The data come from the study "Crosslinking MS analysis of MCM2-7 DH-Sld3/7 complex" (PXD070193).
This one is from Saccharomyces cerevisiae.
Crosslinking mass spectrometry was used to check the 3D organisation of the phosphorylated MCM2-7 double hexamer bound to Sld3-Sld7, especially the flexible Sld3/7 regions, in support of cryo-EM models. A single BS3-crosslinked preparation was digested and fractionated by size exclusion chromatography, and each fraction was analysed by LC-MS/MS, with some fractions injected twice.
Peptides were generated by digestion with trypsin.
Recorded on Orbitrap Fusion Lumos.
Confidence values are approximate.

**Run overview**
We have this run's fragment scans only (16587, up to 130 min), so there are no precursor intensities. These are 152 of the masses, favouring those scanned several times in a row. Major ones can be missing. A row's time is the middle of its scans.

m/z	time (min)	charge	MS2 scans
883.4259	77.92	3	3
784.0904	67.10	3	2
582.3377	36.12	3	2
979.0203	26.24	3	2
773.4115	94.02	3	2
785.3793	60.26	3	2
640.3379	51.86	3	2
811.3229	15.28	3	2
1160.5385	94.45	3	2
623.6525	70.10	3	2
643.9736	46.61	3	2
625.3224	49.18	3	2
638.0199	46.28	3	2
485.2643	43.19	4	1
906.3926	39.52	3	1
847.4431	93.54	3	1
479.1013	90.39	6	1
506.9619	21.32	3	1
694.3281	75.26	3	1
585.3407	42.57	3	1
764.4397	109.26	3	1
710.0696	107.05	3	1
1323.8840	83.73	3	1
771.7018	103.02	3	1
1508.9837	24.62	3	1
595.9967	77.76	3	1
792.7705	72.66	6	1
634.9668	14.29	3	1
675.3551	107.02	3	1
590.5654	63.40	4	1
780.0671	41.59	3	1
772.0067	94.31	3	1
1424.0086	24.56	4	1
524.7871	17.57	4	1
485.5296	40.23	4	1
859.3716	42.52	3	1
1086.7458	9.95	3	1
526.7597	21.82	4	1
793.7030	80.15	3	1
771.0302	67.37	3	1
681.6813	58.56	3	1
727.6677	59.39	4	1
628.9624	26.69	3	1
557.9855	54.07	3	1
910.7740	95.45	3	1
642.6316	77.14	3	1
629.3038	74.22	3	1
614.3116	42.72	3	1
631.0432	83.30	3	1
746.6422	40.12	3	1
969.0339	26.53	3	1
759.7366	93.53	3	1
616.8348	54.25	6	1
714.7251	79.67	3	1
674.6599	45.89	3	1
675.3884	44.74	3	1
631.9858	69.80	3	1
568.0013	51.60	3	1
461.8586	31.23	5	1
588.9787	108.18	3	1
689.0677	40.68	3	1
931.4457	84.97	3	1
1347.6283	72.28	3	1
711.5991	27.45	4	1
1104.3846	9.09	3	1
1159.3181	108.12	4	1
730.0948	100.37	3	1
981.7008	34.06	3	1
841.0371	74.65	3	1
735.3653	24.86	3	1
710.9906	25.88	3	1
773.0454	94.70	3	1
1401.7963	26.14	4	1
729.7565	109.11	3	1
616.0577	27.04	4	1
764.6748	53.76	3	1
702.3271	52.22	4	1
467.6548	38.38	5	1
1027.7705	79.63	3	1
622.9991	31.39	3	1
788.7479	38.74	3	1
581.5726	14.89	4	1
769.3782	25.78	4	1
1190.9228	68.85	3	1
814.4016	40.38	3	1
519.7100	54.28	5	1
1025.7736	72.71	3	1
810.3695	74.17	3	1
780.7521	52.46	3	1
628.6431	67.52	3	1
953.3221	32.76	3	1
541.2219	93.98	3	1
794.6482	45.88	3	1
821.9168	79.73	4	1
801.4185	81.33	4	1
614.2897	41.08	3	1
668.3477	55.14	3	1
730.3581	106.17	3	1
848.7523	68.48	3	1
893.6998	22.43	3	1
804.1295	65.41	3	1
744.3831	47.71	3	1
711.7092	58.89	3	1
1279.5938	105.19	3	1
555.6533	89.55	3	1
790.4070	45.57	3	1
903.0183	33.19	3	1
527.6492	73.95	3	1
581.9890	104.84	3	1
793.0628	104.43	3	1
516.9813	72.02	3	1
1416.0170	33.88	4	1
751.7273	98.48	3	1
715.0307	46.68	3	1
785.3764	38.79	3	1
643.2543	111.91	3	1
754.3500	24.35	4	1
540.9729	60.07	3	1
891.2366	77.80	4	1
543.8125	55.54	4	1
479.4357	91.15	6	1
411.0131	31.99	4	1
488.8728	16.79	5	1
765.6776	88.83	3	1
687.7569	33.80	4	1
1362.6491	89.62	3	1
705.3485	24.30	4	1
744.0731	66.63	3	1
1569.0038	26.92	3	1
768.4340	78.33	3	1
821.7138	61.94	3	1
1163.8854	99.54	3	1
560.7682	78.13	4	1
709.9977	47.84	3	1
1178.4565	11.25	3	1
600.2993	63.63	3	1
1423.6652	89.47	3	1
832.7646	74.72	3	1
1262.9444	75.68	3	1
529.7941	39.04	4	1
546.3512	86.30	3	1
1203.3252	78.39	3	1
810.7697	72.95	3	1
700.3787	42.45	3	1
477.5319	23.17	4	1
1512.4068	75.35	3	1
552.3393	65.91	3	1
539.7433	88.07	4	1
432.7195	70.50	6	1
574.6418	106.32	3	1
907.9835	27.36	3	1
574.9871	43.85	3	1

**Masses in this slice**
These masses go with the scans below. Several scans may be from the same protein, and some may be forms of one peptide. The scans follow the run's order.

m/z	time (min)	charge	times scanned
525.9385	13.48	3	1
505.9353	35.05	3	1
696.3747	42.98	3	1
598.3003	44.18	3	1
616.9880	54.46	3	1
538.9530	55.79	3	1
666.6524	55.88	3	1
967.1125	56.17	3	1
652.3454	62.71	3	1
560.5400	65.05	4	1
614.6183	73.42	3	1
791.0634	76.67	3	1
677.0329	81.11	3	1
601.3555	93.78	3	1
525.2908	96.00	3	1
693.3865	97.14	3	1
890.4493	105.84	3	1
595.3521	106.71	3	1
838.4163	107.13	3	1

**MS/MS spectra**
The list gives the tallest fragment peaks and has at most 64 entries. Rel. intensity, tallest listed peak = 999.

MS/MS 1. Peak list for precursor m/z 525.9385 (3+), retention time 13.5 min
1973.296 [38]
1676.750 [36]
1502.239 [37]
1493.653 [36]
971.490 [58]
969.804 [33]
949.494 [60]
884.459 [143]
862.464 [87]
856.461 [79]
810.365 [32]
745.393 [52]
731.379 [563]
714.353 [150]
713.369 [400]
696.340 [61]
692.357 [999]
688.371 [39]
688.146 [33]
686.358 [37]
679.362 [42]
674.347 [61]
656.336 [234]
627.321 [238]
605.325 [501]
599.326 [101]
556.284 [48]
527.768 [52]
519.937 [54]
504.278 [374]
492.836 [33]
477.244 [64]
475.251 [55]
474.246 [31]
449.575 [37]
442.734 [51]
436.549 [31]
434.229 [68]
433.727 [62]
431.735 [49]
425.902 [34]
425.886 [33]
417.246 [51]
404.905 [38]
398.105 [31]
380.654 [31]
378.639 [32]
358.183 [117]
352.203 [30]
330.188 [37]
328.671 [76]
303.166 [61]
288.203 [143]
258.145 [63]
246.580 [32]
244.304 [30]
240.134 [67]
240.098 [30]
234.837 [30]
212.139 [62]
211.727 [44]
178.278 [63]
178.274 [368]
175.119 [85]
Explained peaks:
175.12	y1
288.20	y2
417.25	y3
504.28	y4
605.33	y5
303.17	y5²⁺
692.36	y6
862.46	y7
431.74	y7²⁺
949.49	y8
475.25	y8²⁺
358.18	b3
556.28	b5
627.32	b6
714.35	b7
884.46	b8
442.73	b8²⁺
971.49	b9
674.35	y6-H2O
679.36	y12-NH3²⁺
696.34	b7-H2O
433.73	b8-H2O²⁺
477.24	b9-H2O²⁺
527.77	b10-H2O²⁺
330.19	a3
599.33	a6
686.36	a7
856.46	a8
519.94	parent-H2O³⁺
240.13	SK[Acetyl]-H2O internal
258.15	SK[Acetyl] internal
434.23	b8-H2O²⁺ 13C
Call: SNRPTASK[Acetyl]STSELR [secure, 99%]

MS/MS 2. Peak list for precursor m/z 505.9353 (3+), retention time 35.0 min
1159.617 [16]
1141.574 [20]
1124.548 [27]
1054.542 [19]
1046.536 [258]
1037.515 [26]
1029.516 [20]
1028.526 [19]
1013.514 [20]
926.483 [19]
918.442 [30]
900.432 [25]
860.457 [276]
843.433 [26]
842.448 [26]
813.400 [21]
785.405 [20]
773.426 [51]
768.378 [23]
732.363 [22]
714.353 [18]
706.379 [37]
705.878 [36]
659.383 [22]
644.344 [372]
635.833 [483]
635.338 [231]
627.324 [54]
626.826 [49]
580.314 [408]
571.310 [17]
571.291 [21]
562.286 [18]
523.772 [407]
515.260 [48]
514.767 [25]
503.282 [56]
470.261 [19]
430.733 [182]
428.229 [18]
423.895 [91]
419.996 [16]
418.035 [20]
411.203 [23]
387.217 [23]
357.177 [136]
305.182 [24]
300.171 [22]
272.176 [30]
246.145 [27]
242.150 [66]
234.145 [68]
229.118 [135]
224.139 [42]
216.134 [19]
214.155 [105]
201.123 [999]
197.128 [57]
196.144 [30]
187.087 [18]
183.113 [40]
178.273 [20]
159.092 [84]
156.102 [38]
Explained peaks:
234.15	y2
305.18	y3
503.28	y5
659.38	y6
773.43	y7
387.22	y7²⁺
860.46	y8
430.73	y8²⁺
1046.54	y9
523.77	y9²⁺
1159.62	y10
580.31	y10²⁺
644.34	y11²⁺
229.12	b2
357.18	b3
470.26	b4
1013.51	b8
216.13	y2-H2O
842.45	y8-H2O
843.43	y8-NH3
1028.53	y9-H2O
1029.52	y9-NH3
514.77	y9-H2O²⁺
515.26	y9-NH3²⁺
571.31	y10-H2O²⁺
635.34	y11-H2O²⁺
635.83	y11-NH3²⁺
201.12	a2
214.16	IQ-CO internal
242.15	IQ internal
272.18	LW-CO internal
300.17	LW internal
428.23	QLW internal
159.09	imm. W
Call: DIQLWSNRPTASK [secure, 99%]

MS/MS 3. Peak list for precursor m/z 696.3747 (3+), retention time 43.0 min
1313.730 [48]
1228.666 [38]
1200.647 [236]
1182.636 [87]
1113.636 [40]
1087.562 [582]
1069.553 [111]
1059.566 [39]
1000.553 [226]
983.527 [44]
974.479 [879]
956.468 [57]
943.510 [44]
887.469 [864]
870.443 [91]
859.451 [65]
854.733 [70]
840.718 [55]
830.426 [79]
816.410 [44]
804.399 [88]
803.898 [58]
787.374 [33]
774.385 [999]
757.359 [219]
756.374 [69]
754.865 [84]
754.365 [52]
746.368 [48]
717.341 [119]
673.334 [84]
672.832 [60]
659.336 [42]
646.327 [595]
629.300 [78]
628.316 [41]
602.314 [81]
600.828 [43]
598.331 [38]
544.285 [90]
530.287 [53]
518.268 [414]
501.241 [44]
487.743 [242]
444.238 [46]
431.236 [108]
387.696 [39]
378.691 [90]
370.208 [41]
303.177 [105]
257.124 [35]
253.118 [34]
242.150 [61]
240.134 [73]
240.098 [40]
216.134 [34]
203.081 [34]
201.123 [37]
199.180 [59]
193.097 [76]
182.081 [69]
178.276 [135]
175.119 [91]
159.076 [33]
Explained peaks:
175.12	y1
303.18	y2
431.24	y3
518.27	y4
646.33	y5
774.39	y6
387.70	y6²⁺
887.47	y7
444.24	y7²⁺
1000.55	y8
1113.64	y9
1228.67	y10
159.08	b2
602.31	b6
659.34	b7
746.37	b8
859.45	b9
974.48	b10
487.74	b10²⁺
1087.56	b11
544.29	b11²⁺
1200.65	b12
600.83	b12²⁺
1313.73	b13
501.24	y4-NH3
628.32	y5-H2O
629.30	y5-NH3
756.37	y6-H2O
757.36	y6-NH3
378.69	y6-H2O²⁺
870.44	y7-NH3
983.53	y8-NH3
240.13	b3-H2O
956.47	b10-H2O
1069.55	b11-H2O
1182.64	b12-H2O
1059.57	a11
201.12	SI internal
216.13	SK internal
242.15	IQ internal
257.12	QQ internal
370.21	IQQ internal
Call: ASVSKEGSIDIIIQQSQQR [secure, 99%]

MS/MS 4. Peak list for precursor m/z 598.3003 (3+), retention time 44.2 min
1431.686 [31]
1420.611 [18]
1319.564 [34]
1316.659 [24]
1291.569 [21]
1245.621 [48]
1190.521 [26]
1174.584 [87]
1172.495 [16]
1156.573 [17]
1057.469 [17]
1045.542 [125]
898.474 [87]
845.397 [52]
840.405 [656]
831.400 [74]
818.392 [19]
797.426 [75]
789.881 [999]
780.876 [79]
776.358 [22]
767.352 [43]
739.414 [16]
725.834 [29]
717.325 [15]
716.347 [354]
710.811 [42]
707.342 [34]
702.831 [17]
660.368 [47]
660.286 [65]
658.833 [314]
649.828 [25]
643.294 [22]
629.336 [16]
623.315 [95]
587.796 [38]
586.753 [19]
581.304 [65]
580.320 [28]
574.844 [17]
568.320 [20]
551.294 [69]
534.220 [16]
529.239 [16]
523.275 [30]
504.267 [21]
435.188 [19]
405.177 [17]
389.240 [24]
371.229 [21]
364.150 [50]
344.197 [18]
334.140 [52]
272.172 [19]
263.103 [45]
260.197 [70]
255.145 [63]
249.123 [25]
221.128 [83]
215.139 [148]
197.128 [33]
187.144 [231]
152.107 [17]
Explained peaks:
260.20	y2
389.24	y3
504.27	y4
660.37	y5
797.43	y6
898.47	y7
1045.54	y8
523.28	y8²⁺
1174.58	y9
587.80	y9²⁺
1245.62	y10
623.32	y10²⁺
1316.66	y11
658.83	y11²⁺
1431.69	y12
716.35	y12²⁺
789.88	y13²⁺
840.41	y14²⁺
215.14	b2
702.83	b12²⁺
767.35	b13²⁺
371.23	y3-H2O
1156.57	y9-H2O
649.83	y11-H2O²⁺
707.34	y12-H2O²⁺
780.88	y13-H2O²⁺
831.40	y14-H2O²⁺
197.13	b2-H2O
344.20	b3-H2O
187.14	a2
221.13	TF-CO internal
249.12	TF internal
263.10	FD internal
334.14	FDA internal
364.15	TFD internal
405.18	FDAA internal
435.19	TFDA internal
Call: ITFDAAEFTHRDELK [secure, 99%]

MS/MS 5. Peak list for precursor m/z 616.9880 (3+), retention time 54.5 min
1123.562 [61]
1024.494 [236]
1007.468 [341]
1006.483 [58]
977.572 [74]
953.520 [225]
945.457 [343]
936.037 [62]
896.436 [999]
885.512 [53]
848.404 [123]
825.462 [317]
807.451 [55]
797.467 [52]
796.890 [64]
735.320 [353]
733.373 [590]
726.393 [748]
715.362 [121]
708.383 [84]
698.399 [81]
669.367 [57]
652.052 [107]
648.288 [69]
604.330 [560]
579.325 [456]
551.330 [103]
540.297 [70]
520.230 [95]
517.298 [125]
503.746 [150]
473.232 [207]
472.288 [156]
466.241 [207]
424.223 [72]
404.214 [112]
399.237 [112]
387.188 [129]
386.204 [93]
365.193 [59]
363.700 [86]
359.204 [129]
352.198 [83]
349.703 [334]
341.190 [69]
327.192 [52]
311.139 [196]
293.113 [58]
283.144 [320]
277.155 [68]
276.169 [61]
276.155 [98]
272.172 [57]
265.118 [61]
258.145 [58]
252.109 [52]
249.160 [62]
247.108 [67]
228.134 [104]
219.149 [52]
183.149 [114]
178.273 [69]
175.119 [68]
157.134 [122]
Explained peaks:
276.16	y2
404.21	y3
517.30	y4
604.33	y5
733.37	y6
896.44	y7
1024.49	y8
1123.56	y9
352.20	b3
466.24	b4
579.33	b5
726.39	b6
363.70	b6²⁺
825.46	b7
953.52	b8
258.15	y2-H2O
386.20	y3-H2O
387.19	y3-NH3
715.36	y6-H2O
1006.48	y8-H2O
1007.47	y8-NH3
503.75	y8-H2O²⁺
708.38	b6-H2O
807.45	b7-H2O
551.33	a5
698.40	a6
797.47	a7
228.13	NI internal
252.11	HN internal
265.12	YE-CO internal
293.11	YE internal
365.19	LHN internal
Call: TLHNIFVQYESLQEK [secure, 99%]

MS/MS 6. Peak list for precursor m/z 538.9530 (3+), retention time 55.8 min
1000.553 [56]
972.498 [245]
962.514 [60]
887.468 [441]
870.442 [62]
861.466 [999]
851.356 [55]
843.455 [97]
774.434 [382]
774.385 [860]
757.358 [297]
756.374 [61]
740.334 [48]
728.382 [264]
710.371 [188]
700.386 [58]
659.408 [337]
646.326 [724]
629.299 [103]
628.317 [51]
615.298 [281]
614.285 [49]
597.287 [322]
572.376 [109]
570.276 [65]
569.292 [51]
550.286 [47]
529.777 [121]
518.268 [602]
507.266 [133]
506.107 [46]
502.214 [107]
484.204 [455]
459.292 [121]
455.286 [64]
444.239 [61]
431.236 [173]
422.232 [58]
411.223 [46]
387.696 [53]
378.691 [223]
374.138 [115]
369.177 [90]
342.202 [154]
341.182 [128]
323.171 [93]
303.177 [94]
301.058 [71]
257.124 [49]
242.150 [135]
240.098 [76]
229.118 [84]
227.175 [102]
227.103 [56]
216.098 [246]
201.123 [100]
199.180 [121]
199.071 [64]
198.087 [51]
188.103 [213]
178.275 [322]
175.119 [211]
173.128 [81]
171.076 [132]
Relative to scan 3, this peptide measures about 472.27 Da lighter. The peaks in common include that scan's y3, y4, y5, y6, y6²⁺, y7, y7²⁺ and y8. Moved by the same mass: scan 3's b10 to 502.21 (b5 here), b11 to 615.30 (b6 here), b12 to 728.38 (b7 here).
Explained peaks:
175.12	y1
303.18	y2
431.24	y3
518.27	y4
646.33	y5
774.39	y6
387.70	y6²⁺
887.47	y7
444.24	y7²⁺
1000.55	y8
502.21	b5
615.30	b6
728.38	b7
628.32	y5-H2O
629.30	y5-NH3
756.37	y6-H2O
757.36	y6-NH3
378.69	y6-H2O²⁺
870.44	y7-NH3
369.18	b4-H2O
484.20	b5-H2O
597.29	b6-H2O
710.37	b7-H2O
700.39	a7
173.13	SI-CO internal
188.10	QS-CO internal
198.09	QS-H2O internal
199.18	II-CO internal
201.12	SI internal
216.10	QS internal
227.18	II internal
229.12	ID internal
242.15	IQ internal
257.12	QQ internal
342.20	IDI internal
455.29	IDII internal
Call: EGSIDIIIQQSQQR [secure, 99%]

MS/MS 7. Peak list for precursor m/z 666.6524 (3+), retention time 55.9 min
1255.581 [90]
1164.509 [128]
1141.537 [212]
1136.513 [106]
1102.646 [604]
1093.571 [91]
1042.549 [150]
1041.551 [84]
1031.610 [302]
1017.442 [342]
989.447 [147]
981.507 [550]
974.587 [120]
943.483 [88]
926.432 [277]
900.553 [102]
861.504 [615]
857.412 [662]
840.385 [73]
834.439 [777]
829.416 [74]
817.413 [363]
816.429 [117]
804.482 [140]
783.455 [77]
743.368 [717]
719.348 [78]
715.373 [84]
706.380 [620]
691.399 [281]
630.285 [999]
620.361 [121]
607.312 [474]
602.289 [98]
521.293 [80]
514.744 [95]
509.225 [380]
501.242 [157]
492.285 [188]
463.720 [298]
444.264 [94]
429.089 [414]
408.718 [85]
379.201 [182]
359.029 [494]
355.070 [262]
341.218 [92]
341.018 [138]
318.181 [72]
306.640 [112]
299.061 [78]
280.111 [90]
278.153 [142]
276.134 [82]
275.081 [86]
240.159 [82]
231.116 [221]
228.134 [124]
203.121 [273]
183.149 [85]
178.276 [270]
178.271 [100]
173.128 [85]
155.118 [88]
Explained peaks:
278.15	y2
379.20	y3
492.29	y4
607.31	y5
706.38	y6
834.44	y7
981.51	y8
1141.54	y9
1255.58	y10
501.24	b4
630.29	b5
743.37	b6
857.41	b7
1017.44	b8
509.23	b8²⁺
1164.51	b9
816.43	y7-H2O
817.41	y7-NH3
408.72	y7-H2O²⁺
306.64	b5-H2O²⁺
840.39	b7-NH3
602.29	a5
715.37	a6
829.42	a7
989.45	a8
1136.51	a9
228.13	LN internal
275.08	NC[Carbamidomethyl] internal
276.13	FQ internal
Call: RENTELNC[Carbamidomethyl]FQVDLTMK [secure, 99%]

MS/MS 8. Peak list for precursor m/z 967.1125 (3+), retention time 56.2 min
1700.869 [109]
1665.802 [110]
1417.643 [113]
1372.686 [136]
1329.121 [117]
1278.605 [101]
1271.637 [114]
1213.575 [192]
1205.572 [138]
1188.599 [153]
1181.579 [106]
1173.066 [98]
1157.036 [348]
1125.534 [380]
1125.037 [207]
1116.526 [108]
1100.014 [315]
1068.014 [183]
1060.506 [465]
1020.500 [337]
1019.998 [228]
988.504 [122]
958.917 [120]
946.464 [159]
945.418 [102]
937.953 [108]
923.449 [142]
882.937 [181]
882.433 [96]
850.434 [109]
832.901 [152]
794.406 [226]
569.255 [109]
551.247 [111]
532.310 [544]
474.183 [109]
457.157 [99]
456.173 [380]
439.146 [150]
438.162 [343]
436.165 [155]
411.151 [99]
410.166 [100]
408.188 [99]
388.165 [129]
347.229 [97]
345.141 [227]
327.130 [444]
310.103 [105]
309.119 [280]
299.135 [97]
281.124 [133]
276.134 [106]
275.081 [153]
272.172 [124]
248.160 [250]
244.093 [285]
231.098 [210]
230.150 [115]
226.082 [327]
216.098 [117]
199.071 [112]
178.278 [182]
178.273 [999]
Explained peaks:
248.16	y2
347.23	y3
532.31	y5
794.41	y7
923.45	y8
1060.51	y9
1188.60	y10
832.90	y14²⁺
882.43	y15²⁺
946.46	y16²⁺
1020.00	y17²⁺
1100.01	y18²⁺
1157.04	y19²⁺
1213.58	y20²⁺
244.09	b2
345.14	b3
474.18	b4
230.15	y2-H2O
1271.64	y11-CH4SO
1372.69	y12-CH4SO
850.43	y15-CH4SO²⁺
937.95	y16-NH3²⁺
1068.01	y18-CH4SO²⁺
1125.04	y19-CH4SO²⁺
1181.58	y20-CH4SO²⁺
226.08	b2-H2O
327.13	b3-H2O
456.17	b4-H2O
457.16	b4-NH3
569.26	b5-H2O
216.10	a2
231.10	TE internal
275.08	NC[Carbamidomethyl] internal
276.13	FQ internal
388.17	LNC[Carbamidomethyl] internal
436.17	C[Carbamidomethyl]FQ internal
882.94	y15²⁺ 13C
1020.50	y17²⁺ 13C
1125.53	y19-CH4SO²⁺ 13C
Call: ENTELNC[Carbamidomethyl]FQVDLTM[Oxidation]KHEFDGQVTK [secure, 99%]

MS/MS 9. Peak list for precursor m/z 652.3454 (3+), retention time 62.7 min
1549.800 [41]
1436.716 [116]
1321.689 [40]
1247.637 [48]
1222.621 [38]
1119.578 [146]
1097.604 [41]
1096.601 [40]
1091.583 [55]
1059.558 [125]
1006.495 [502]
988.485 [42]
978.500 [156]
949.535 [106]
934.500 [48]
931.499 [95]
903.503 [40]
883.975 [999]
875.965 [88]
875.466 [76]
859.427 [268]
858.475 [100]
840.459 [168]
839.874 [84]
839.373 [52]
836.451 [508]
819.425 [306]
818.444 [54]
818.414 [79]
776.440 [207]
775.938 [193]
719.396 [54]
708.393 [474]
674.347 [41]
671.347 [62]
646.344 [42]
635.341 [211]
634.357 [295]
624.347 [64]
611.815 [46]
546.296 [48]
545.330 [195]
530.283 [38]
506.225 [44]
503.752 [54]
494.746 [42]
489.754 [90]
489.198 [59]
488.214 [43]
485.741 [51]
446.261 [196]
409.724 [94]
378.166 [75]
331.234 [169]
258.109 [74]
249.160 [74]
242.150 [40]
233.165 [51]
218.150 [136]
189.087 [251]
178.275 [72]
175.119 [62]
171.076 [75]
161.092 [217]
Explained peaks:
218.15	y2
331.23	y3
446.26	y4
545.33	y5
708.39	y6
836.45	y7
949.54	y8
1096.60	y9
719.40	y12²⁺
775.94	y13²⁺
840.46	y14²⁺
883.98	y15²⁺
934.50	y16²⁺
189.09	b2
674.35	b6
859.43	b8
1006.50	b9
503.75	b9²⁺
1119.58	b10
1247.64	b11
818.44	y7-H2O
819.43	y7-NH3
409.72	y7-H2O²⁺
875.47	y15-NH3²⁺
171.08	b2-H2O
258.11	b3-H2O
988.49	b9-H2O
494.75	b9-H2O²⁺
161.09	a2
978.50	a9
1091.58	a10
646.34	parent-H2O³⁺
242.15	IQ internal
378.17	YVD internal
506.23	QYVD internal
776.44	y13²⁺ 13C
875.97	y15-NH3²⁺ 13C
1097.60	y9 13C
Call: STSELRGQFIQYVDLAK [secure, 99%]

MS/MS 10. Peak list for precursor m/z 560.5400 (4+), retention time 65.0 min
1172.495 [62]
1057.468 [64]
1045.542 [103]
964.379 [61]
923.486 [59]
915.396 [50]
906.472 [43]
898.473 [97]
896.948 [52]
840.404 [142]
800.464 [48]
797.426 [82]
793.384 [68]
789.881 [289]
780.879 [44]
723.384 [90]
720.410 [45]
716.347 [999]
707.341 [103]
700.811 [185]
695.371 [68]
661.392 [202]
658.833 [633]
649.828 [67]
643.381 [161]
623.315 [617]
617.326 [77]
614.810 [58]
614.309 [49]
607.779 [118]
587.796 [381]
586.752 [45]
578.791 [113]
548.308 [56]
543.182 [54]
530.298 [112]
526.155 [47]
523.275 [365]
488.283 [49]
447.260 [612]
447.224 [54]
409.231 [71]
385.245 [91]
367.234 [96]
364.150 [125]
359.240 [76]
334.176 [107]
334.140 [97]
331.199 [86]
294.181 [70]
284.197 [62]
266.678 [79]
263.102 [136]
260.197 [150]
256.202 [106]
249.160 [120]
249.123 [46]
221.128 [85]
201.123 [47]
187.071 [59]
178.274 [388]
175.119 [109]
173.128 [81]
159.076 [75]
Relative to scan 4, this peptide measures about 446.25 Da heavier. Shared peaks include that scan's y8, y8²⁺, y9²⁺, y10²⁺, y11²⁺, y12²⁺, y13²⁺ and y14²⁺. Moved by the same mass: scan 4's b2 to 661.39 (b5 here).
Explained peaks:
260.20	y2
797.43	y6
898.47	y7
1045.54	y8
523.28	y8²⁺
587.80	y9²⁺
623.32	y10²⁺
658.83	y11²⁺
716.35	y12²⁺
789.88	y13²⁺
840.40	y14²⁺
896.95	y15²⁺
447.26	b3
661.39	b5
331.20	b5²⁺
923.49	b7
578.79	y9-H2O²⁺
614.31	y10-H2O²⁺
649.83	y11-H2O²⁺
707.34	y12-H2O²⁺
780.88	y13-H2O²⁺
643.38	b5-H2O
249.16	a2
159.08	DA-CO internal
187.07	DA internal
221.13	TF-CO internal
249.12	TF internal
256.20	K[Acetyl]I-CO internal
263.10	FD internal
284.20	K[Acetyl]I internal
334.14	FDA internal
334.18	YK[Acetyl] internal
364.15	TFD internal
367.23	K[Acetyl]IT-H2O internal
385.25	K[Acetyl]IT internal
548.31	YK[Acetyl]IT internal
614.81	y10-H2O²⁺ 13C
Call: LYK[Acetyl]ITFDAAEFTHRDELK [uncertain, 60%] / [Acetyl]-LYKITFDAAEFTHRDELK [outside chance, 25%]
Positional isomers that this scan does not fully resolve.

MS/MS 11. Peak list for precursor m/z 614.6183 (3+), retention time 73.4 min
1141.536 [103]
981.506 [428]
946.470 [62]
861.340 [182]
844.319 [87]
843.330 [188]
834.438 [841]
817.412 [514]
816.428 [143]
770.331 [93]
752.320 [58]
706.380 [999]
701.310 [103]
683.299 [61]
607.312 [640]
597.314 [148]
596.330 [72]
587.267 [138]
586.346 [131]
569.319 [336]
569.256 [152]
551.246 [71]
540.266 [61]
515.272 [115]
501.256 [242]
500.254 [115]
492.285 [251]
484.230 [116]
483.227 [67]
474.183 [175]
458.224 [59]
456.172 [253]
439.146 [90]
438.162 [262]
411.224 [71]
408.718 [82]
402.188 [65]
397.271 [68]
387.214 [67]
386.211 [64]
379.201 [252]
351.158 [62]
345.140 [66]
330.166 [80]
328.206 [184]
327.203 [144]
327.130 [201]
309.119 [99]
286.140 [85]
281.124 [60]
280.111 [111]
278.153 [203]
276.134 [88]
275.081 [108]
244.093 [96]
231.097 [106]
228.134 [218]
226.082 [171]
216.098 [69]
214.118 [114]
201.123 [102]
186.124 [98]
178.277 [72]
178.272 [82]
Relative to scan 7, the neutral mass is about 156.10 Da lighter. Recurring here: scan 7's y2, y3, y4, y5, y6, y7, y8 and y9. Shifted by that mass: scan 7's b4 to 345.14 (b3 here), b5 to 474.18 (b4 here), b6 to 587.27 (b5 here), b7 to 701.31 (b6 here), b8 to 861.34 (b7 here).
Explained peaks:
278.15	y2
379.20	y3
492.29	y4
607.31	y5
706.38	y6
834.44	y7
981.51	y8
1141.54	y9
244.09	b2
345.14	b3
474.18	b4
587.27	b5
701.31	b6
861.34	b7
816.43	y7-H2O
817.41	y7-NH3
408.72	y7-H2O²⁺
226.08	b2-H2O
327.13	b3-H2O
456.17	b4-H2O
569.26	b5-H2O
683.30	b6-H2O
843.33	b7-H2O
844.32	b7-NH3
216.10	a2
228.13	LN internal
231.10	TE internal
275.08	NC[Carbamidomethyl] internal
276.13	FQ internal
330.17	DLT internal
458.22	NTEL internal
Call: ENTELNC[Carbamidomethyl]FQVDLTMK [secure, 99%]

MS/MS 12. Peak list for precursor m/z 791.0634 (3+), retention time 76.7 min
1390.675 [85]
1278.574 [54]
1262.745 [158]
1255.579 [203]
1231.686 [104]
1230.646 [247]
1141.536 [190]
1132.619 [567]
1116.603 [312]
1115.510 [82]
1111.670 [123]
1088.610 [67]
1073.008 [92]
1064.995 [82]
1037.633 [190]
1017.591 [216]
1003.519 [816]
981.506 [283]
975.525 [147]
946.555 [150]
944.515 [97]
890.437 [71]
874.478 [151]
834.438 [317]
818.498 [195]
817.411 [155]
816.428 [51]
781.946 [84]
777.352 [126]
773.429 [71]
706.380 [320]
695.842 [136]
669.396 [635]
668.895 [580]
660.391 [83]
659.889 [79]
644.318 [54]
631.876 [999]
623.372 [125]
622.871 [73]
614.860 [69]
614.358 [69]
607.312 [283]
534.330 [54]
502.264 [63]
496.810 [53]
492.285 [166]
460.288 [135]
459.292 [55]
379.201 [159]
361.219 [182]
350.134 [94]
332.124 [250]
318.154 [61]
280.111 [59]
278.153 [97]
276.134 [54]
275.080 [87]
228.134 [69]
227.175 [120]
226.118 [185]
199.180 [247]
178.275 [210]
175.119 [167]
Compared with scan 7, the neutral mass is about 373.23 Da heavier. Shared peaks include scan 7's y3, y4, y5, y6, y7, y8, y9 and y10. Moved by the same mass: that scan's b4 to 874.48 (b7 here), b5 to 1003.52 (b8 here), b6 to 1116.60 (b9 here), b7 to 1230.65 (b10 here), b8 to 1390.68 (b11 here).
Explained peaks:
278.15	y2
379.20	y3
492.29	y4
607.31	y5
706.38	y6
834.44	y7
981.51	y8
1141.54	y9
1255.58	y10
1073.01	y17²⁺
227.18	b2
773.43	b6
874.48	b7
1003.52	b8
502.26	b8²⁺
1116.60	b9
1230.65	b10
1390.68	b11
695.84	b11²⁺
816.43	y7-H2O
817.41	y7-NH3
199.18	a2
975.53	a8
1088.61	a9
Call: IIFRENTELNC[Carbamidomethyl]FQVDLTMK [secure, 99%]

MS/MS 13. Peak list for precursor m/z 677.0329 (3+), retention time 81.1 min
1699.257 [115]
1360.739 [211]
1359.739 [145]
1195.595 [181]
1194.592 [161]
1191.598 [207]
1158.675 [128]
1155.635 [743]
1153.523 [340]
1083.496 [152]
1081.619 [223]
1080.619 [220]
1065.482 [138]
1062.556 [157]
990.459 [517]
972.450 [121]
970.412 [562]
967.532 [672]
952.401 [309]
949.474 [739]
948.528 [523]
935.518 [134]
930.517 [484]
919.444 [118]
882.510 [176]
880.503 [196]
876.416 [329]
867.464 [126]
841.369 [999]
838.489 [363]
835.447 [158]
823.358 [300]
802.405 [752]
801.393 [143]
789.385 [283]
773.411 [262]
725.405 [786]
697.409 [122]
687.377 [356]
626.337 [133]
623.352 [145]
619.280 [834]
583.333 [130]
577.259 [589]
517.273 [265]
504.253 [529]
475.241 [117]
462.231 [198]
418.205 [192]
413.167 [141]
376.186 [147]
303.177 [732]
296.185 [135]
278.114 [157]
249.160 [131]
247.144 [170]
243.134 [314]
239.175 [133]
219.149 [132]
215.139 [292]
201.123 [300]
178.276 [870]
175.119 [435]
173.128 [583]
Explained peaks:
175.12	y1
303.18	y2
418.21	y3
517.27	y4
687.38	y5
802.41	y6
949.47	y7
475.24	y7²⁺
1062.56	y8
1191.60	y9
626.34	b6
725.41	b7
838.49	b8
967.53	b9
1080.62	b10
697.41	a7
376.19	LFD internal
1081.62	b10 13C
Call: NANRGIVIELFDK[Acetyl]VDQR [probable, 90%]

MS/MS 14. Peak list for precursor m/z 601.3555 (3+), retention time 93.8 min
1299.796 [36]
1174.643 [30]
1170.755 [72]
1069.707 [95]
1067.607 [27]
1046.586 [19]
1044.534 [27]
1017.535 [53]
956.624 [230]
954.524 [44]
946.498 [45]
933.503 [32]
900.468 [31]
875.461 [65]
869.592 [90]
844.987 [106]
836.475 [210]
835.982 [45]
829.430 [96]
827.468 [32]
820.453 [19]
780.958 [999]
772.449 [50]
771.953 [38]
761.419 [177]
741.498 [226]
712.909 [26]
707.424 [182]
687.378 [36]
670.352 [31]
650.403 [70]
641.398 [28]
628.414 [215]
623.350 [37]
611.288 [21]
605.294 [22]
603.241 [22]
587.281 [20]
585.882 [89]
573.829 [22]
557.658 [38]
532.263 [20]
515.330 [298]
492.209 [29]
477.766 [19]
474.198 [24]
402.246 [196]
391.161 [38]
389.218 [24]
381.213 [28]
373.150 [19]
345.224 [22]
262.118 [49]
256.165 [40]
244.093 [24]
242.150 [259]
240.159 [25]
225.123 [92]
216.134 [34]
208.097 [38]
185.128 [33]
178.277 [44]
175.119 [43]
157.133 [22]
Explained peaks:
175.12	y1
345.22	y3
402.25	y4
515.33	y5
628.41	y6
741.50	y7
869.59	y8
956.62	y9
1069.71	y10
1170.76	y11
585.88	y11²⁺
1299.80	y12
650.40	y12²⁺
707.42	y13²⁺
780.96	y14²⁺
844.99	y15²⁺
242.15	b2
389.22	b3
1174.64	b10
641.40	y12-H2O²⁺
771.95	y14-H2O²⁺
772.45	y14-NH3²⁺
835.98	y15-H2O²⁺
836.48	y15-NH3²⁺
225.12	b2-NH3
1044.53	b9-NH3
216.13	SK internal
244.09	NE internal
262.12	FN internal
373.15	FNE-H2O internal
391.16	FNE internal
492.21	FNET internal
Call: LQFNETLSKLILGGLR [secure, 99%]

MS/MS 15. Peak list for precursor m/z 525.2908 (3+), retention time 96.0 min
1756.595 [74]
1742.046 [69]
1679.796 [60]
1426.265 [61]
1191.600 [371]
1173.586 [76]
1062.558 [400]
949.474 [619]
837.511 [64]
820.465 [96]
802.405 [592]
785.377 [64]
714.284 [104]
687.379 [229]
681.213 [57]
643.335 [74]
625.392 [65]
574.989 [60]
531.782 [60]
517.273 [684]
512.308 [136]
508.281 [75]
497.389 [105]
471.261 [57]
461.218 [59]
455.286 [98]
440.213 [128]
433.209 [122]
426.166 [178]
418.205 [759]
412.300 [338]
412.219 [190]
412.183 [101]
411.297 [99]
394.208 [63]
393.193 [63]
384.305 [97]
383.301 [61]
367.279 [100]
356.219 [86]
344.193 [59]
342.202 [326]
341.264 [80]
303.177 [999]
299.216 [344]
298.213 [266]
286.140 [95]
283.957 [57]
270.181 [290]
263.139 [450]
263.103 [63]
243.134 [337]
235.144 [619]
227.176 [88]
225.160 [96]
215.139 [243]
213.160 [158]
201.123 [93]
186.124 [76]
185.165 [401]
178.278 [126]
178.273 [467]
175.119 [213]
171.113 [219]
Relative to scan 13, the neutral mass is about 455.23 Da lighter. The peaks in common include that scan's y2, y3, y4, y5, y6, y7, y8 and y9. Moved by the same mass: that scan's b6 to 171.11 (b2 here), b7 to 270.18 (b3 here), b9 to 512.31 (b5 here), b10 to 625.39 (b6 here).
Explained peaks:
175.12	y1
303.18	y2
418.21	y3
517.27	y4
687.38	y5
344.19	y5²⁺
802.41	y6
949.47	y7
1062.56	y8
531.78	y8²⁺
1191.60	y9
171.11	b2
270.18	b3
512.31	b5
625.39	b6
785.38	y6-NH3
393.19	y6-NH3²⁺
1173.59	y9-H2O
185.17	IV-CO internal
213.16	IV internal
215.14	IE-CO internal
243.13	IE internal
263.10	FD internal
286.14	DK[Acetyl] internal
342.20	VIE internal
356.22	IEL internal
433.21	FDK[Acetyl] internal
455.29	IVIE internal
Call: GIVIELFDK[Acetyl]VDQR [probable, 90%]

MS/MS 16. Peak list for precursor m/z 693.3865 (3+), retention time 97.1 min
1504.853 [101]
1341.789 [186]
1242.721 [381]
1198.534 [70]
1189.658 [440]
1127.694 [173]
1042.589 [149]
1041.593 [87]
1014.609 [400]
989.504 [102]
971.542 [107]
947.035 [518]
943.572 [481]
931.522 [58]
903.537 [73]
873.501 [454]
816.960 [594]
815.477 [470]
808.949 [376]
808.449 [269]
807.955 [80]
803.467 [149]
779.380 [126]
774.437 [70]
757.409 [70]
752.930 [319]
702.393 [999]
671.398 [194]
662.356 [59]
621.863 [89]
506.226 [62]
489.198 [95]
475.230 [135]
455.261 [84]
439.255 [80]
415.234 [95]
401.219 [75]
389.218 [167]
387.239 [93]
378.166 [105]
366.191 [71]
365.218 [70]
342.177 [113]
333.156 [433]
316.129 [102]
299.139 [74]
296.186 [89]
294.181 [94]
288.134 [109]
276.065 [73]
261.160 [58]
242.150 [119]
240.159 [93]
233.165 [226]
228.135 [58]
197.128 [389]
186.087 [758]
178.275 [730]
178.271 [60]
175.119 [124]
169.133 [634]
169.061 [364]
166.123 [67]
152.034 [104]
Explained peaks:
175.12	y1
702.39	y5
815.48	y6
943.57	y7
1014.61	y8
1127.69	y9
1242.72	y10
621.86	y10²⁺
1341.79	y11
671.40	y11²⁺
1504.85	y12
752.93	y12²⁺
816.96	y13²⁺
873.50	y14²⁺
947.04	y15²⁺
186.09	b2
333.16	b3
475.23	y3-NH3
807.96	y13-H2O²⁺
808.45	y13-NH3²⁺
169.06	b2-NH3
316.13	b3-NH3
233.17	FI-CO internal
242.15	IQ internal
261.16	FI internal
378.17	YVD internal
389.22	QFI internal
506.23	QYVD internal
808.95	y13-NH3²⁺ 13C
Call: GQFIQYVDLAKLPLW[Dioxidation]VR [probable, 85%]

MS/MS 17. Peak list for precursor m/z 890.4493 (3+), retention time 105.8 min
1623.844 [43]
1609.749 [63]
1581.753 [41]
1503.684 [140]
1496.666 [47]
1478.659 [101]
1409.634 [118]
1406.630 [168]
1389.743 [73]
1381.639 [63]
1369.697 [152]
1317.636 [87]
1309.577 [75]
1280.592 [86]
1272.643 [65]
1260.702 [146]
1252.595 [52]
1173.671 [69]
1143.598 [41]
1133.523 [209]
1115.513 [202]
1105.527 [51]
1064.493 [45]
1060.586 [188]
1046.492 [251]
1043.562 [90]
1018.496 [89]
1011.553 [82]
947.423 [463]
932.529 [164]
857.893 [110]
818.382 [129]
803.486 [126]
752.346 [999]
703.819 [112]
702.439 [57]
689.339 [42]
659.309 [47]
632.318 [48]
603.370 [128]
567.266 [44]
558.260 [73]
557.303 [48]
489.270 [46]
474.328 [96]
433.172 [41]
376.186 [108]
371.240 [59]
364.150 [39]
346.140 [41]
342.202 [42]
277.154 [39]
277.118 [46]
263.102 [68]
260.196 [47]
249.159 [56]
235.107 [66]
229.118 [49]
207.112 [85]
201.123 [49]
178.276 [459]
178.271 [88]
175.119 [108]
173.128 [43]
Explained peaks:
260.20	y2
474.33	y4
603.37	y5
702.44	y6
803.49	y7
932.53	y8
1060.59	y9
1173.67	y10
1260.70	y11
1389.74	y12
1623.84	y14
632.32	b6
689.34	b7
818.38	b8
947.42	b9
1046.49	b10
1133.52	b11
567.27	b11²⁺
1280.59	b12
1409.63	b13
1496.67	b14
1609.75	b15
1043.56	y9-NH3
1115.51	b11-H2O
558.26	b11-H2O²⁺
1478.66	b14-H2O
1018.50	a10
1105.53	a11
1252.60	a12
1381.64	a13
1581.75	a15
173.13	IS-CO internal
201.12	IS internal
207.11	SF-CO internal
229.12	EV internal
235.11	SF internal
277.12	FE internal
346.14	SFE-H2O internal
364.15	SFE internal
Call: RISMGSGEEVSFESLQETVETLLK [secure, 99%]

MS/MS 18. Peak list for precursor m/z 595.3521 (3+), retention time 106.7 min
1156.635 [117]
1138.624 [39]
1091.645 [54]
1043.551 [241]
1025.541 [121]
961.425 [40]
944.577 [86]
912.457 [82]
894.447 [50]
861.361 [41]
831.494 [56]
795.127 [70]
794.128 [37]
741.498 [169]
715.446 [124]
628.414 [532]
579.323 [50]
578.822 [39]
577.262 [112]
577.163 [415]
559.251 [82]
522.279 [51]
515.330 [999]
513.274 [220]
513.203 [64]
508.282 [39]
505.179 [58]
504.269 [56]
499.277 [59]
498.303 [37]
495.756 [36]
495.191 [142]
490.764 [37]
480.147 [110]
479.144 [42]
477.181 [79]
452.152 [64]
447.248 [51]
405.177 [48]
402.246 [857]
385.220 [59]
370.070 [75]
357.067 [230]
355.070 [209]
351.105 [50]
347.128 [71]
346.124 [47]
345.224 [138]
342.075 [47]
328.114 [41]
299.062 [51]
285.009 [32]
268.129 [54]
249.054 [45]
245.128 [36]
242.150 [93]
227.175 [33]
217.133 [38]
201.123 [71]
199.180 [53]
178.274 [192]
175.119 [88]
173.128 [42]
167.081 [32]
Explained peaks:
175.12	y1
345.22	y3
402.25	y4
515.33	y5
628.41	y6
741.50	y7
242.15	b2
1043.55	b9
522.28	b9²⁺
1156.64	b10
578.82	b10²⁺
385.22	y4-NH3
498.30	y5-NH3
1025.54	b9-H2O
513.27	b9-H2O²⁺
1138.62	b10-H2O
173.13	LS-CO internal
199.18	LI-CO internal
201.12	LS internal
227.18	LI internal
579.32	b10²⁺ 13C
Call: LQFNET[Dehydrated]LSKLILGGLR [outside chance, 15%] / LQFNETLS[Dehydrated]KLILGGLR [outside chance, 10%] / LQFNE[Dehydrated]TLSKLILGGLR [outside chance, 10%]
Positional isomers that this scan does not fully resolve.

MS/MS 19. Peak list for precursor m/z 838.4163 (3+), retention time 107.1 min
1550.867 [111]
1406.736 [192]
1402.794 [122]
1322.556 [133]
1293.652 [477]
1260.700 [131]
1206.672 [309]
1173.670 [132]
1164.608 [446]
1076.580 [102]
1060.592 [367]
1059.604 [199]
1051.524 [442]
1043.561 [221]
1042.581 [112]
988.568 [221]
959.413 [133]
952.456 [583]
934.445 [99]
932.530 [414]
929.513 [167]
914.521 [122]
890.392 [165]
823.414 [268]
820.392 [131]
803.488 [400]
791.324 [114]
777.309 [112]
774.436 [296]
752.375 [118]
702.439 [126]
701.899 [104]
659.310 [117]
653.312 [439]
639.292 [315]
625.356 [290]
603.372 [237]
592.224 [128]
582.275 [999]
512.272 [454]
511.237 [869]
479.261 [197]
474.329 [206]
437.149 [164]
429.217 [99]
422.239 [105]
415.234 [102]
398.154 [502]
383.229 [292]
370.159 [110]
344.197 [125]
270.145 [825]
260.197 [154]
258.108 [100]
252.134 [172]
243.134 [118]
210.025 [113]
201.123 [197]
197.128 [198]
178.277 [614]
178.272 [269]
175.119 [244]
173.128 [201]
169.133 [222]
Relative to scan 17, this peptide measures about 156.10 Da lighter. Shared peaks include scan 17's y4, y5, y6, y7, y8, y9, y10 and y11. Shifted by that mass: scan 17's b9 to 791.32 (b8 here), b10 to 890.39 (b9 here).
Explained peaks:
260.20	y2
474.33	y4
603.37	y5
702.44	y6
803.49	y7
932.53	y8
1060.59	y9
1173.67	y10
1260.70	y11
201.12	b2
791.32	b8
890.39	b9
914.52	y8-H2O
1042.58	y9-H2O
1043.56	y9-NH3
959.41	b10-H2O
1322.56	b13-H2O
173.13	a2
Call: ISMGSGEEVSFESLQETVETLLK [secure, 99%]

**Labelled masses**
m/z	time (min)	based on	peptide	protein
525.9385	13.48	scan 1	SNRPTASK[Acetyl]STSELR	SLD7
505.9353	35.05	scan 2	DIQLWSNRPTASK	SLD7
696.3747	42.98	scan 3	ASVSKEGSIDIIIQQSQQR	SLD7
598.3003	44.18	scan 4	ITFDAAEFTHRDELK	SLD7
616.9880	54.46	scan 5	TLHNIFVQYESLQEK	ORC5
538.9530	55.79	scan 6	EGSIDIIIQQSQQR	SLD7
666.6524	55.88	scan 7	RENTELNC[Carbamidomethyl]FQVDLTMK	SLD7
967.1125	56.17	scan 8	ENTELNC[Carbamidomethyl]FQVDLTM[Oxidation]KHEFDGQVTK	SLD7
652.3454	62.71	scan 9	STSELRGQFIQYVDLAK	SLD7
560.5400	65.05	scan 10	LYK[Acetyl]ITFDAAEFTHRDELK (site uncertain)	SLD7
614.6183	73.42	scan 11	ENTELNC[Carbamidomethyl]FQVDLTMK	SLD7
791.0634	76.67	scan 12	IIFRENTELNC[Carbamidomethyl]FQVDLTMK	SLD7
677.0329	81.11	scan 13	NANRGIVIELFDK[Acetyl]VDQR	SLD7
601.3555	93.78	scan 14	LQFNETLSKLILGGLR	SLD7
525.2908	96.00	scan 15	GIVIELFDK[Acetyl]VDQR	SLD7
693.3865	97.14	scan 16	GQFIQYVDLAKLPLW[Dioxidation]VR	SLD7
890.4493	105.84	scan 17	RISMGSGEEVSFESLQETVETLLK	SLD7
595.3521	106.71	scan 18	LQFNET[Dehydrated]LSKLILGGLR (only a guess)	SLD7, if the peptide is right
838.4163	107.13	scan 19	ISMGSGEEVSFESLQETVETLLK	SLD7

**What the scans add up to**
- Scans 1, 2, 3, 4, 6, 7, 8, 9, 10, 11, 12, 13, 14, 15, 16, 17 and 19: 17 peptides of Mitochondrial morphogenesis protein SLD7 (SLD7, Q08457). These scans cover residues 23-58, 84-100, 108-135, 145-163, 182-197 and 211-252 of its 257 residues. Scan 18 may belong here too.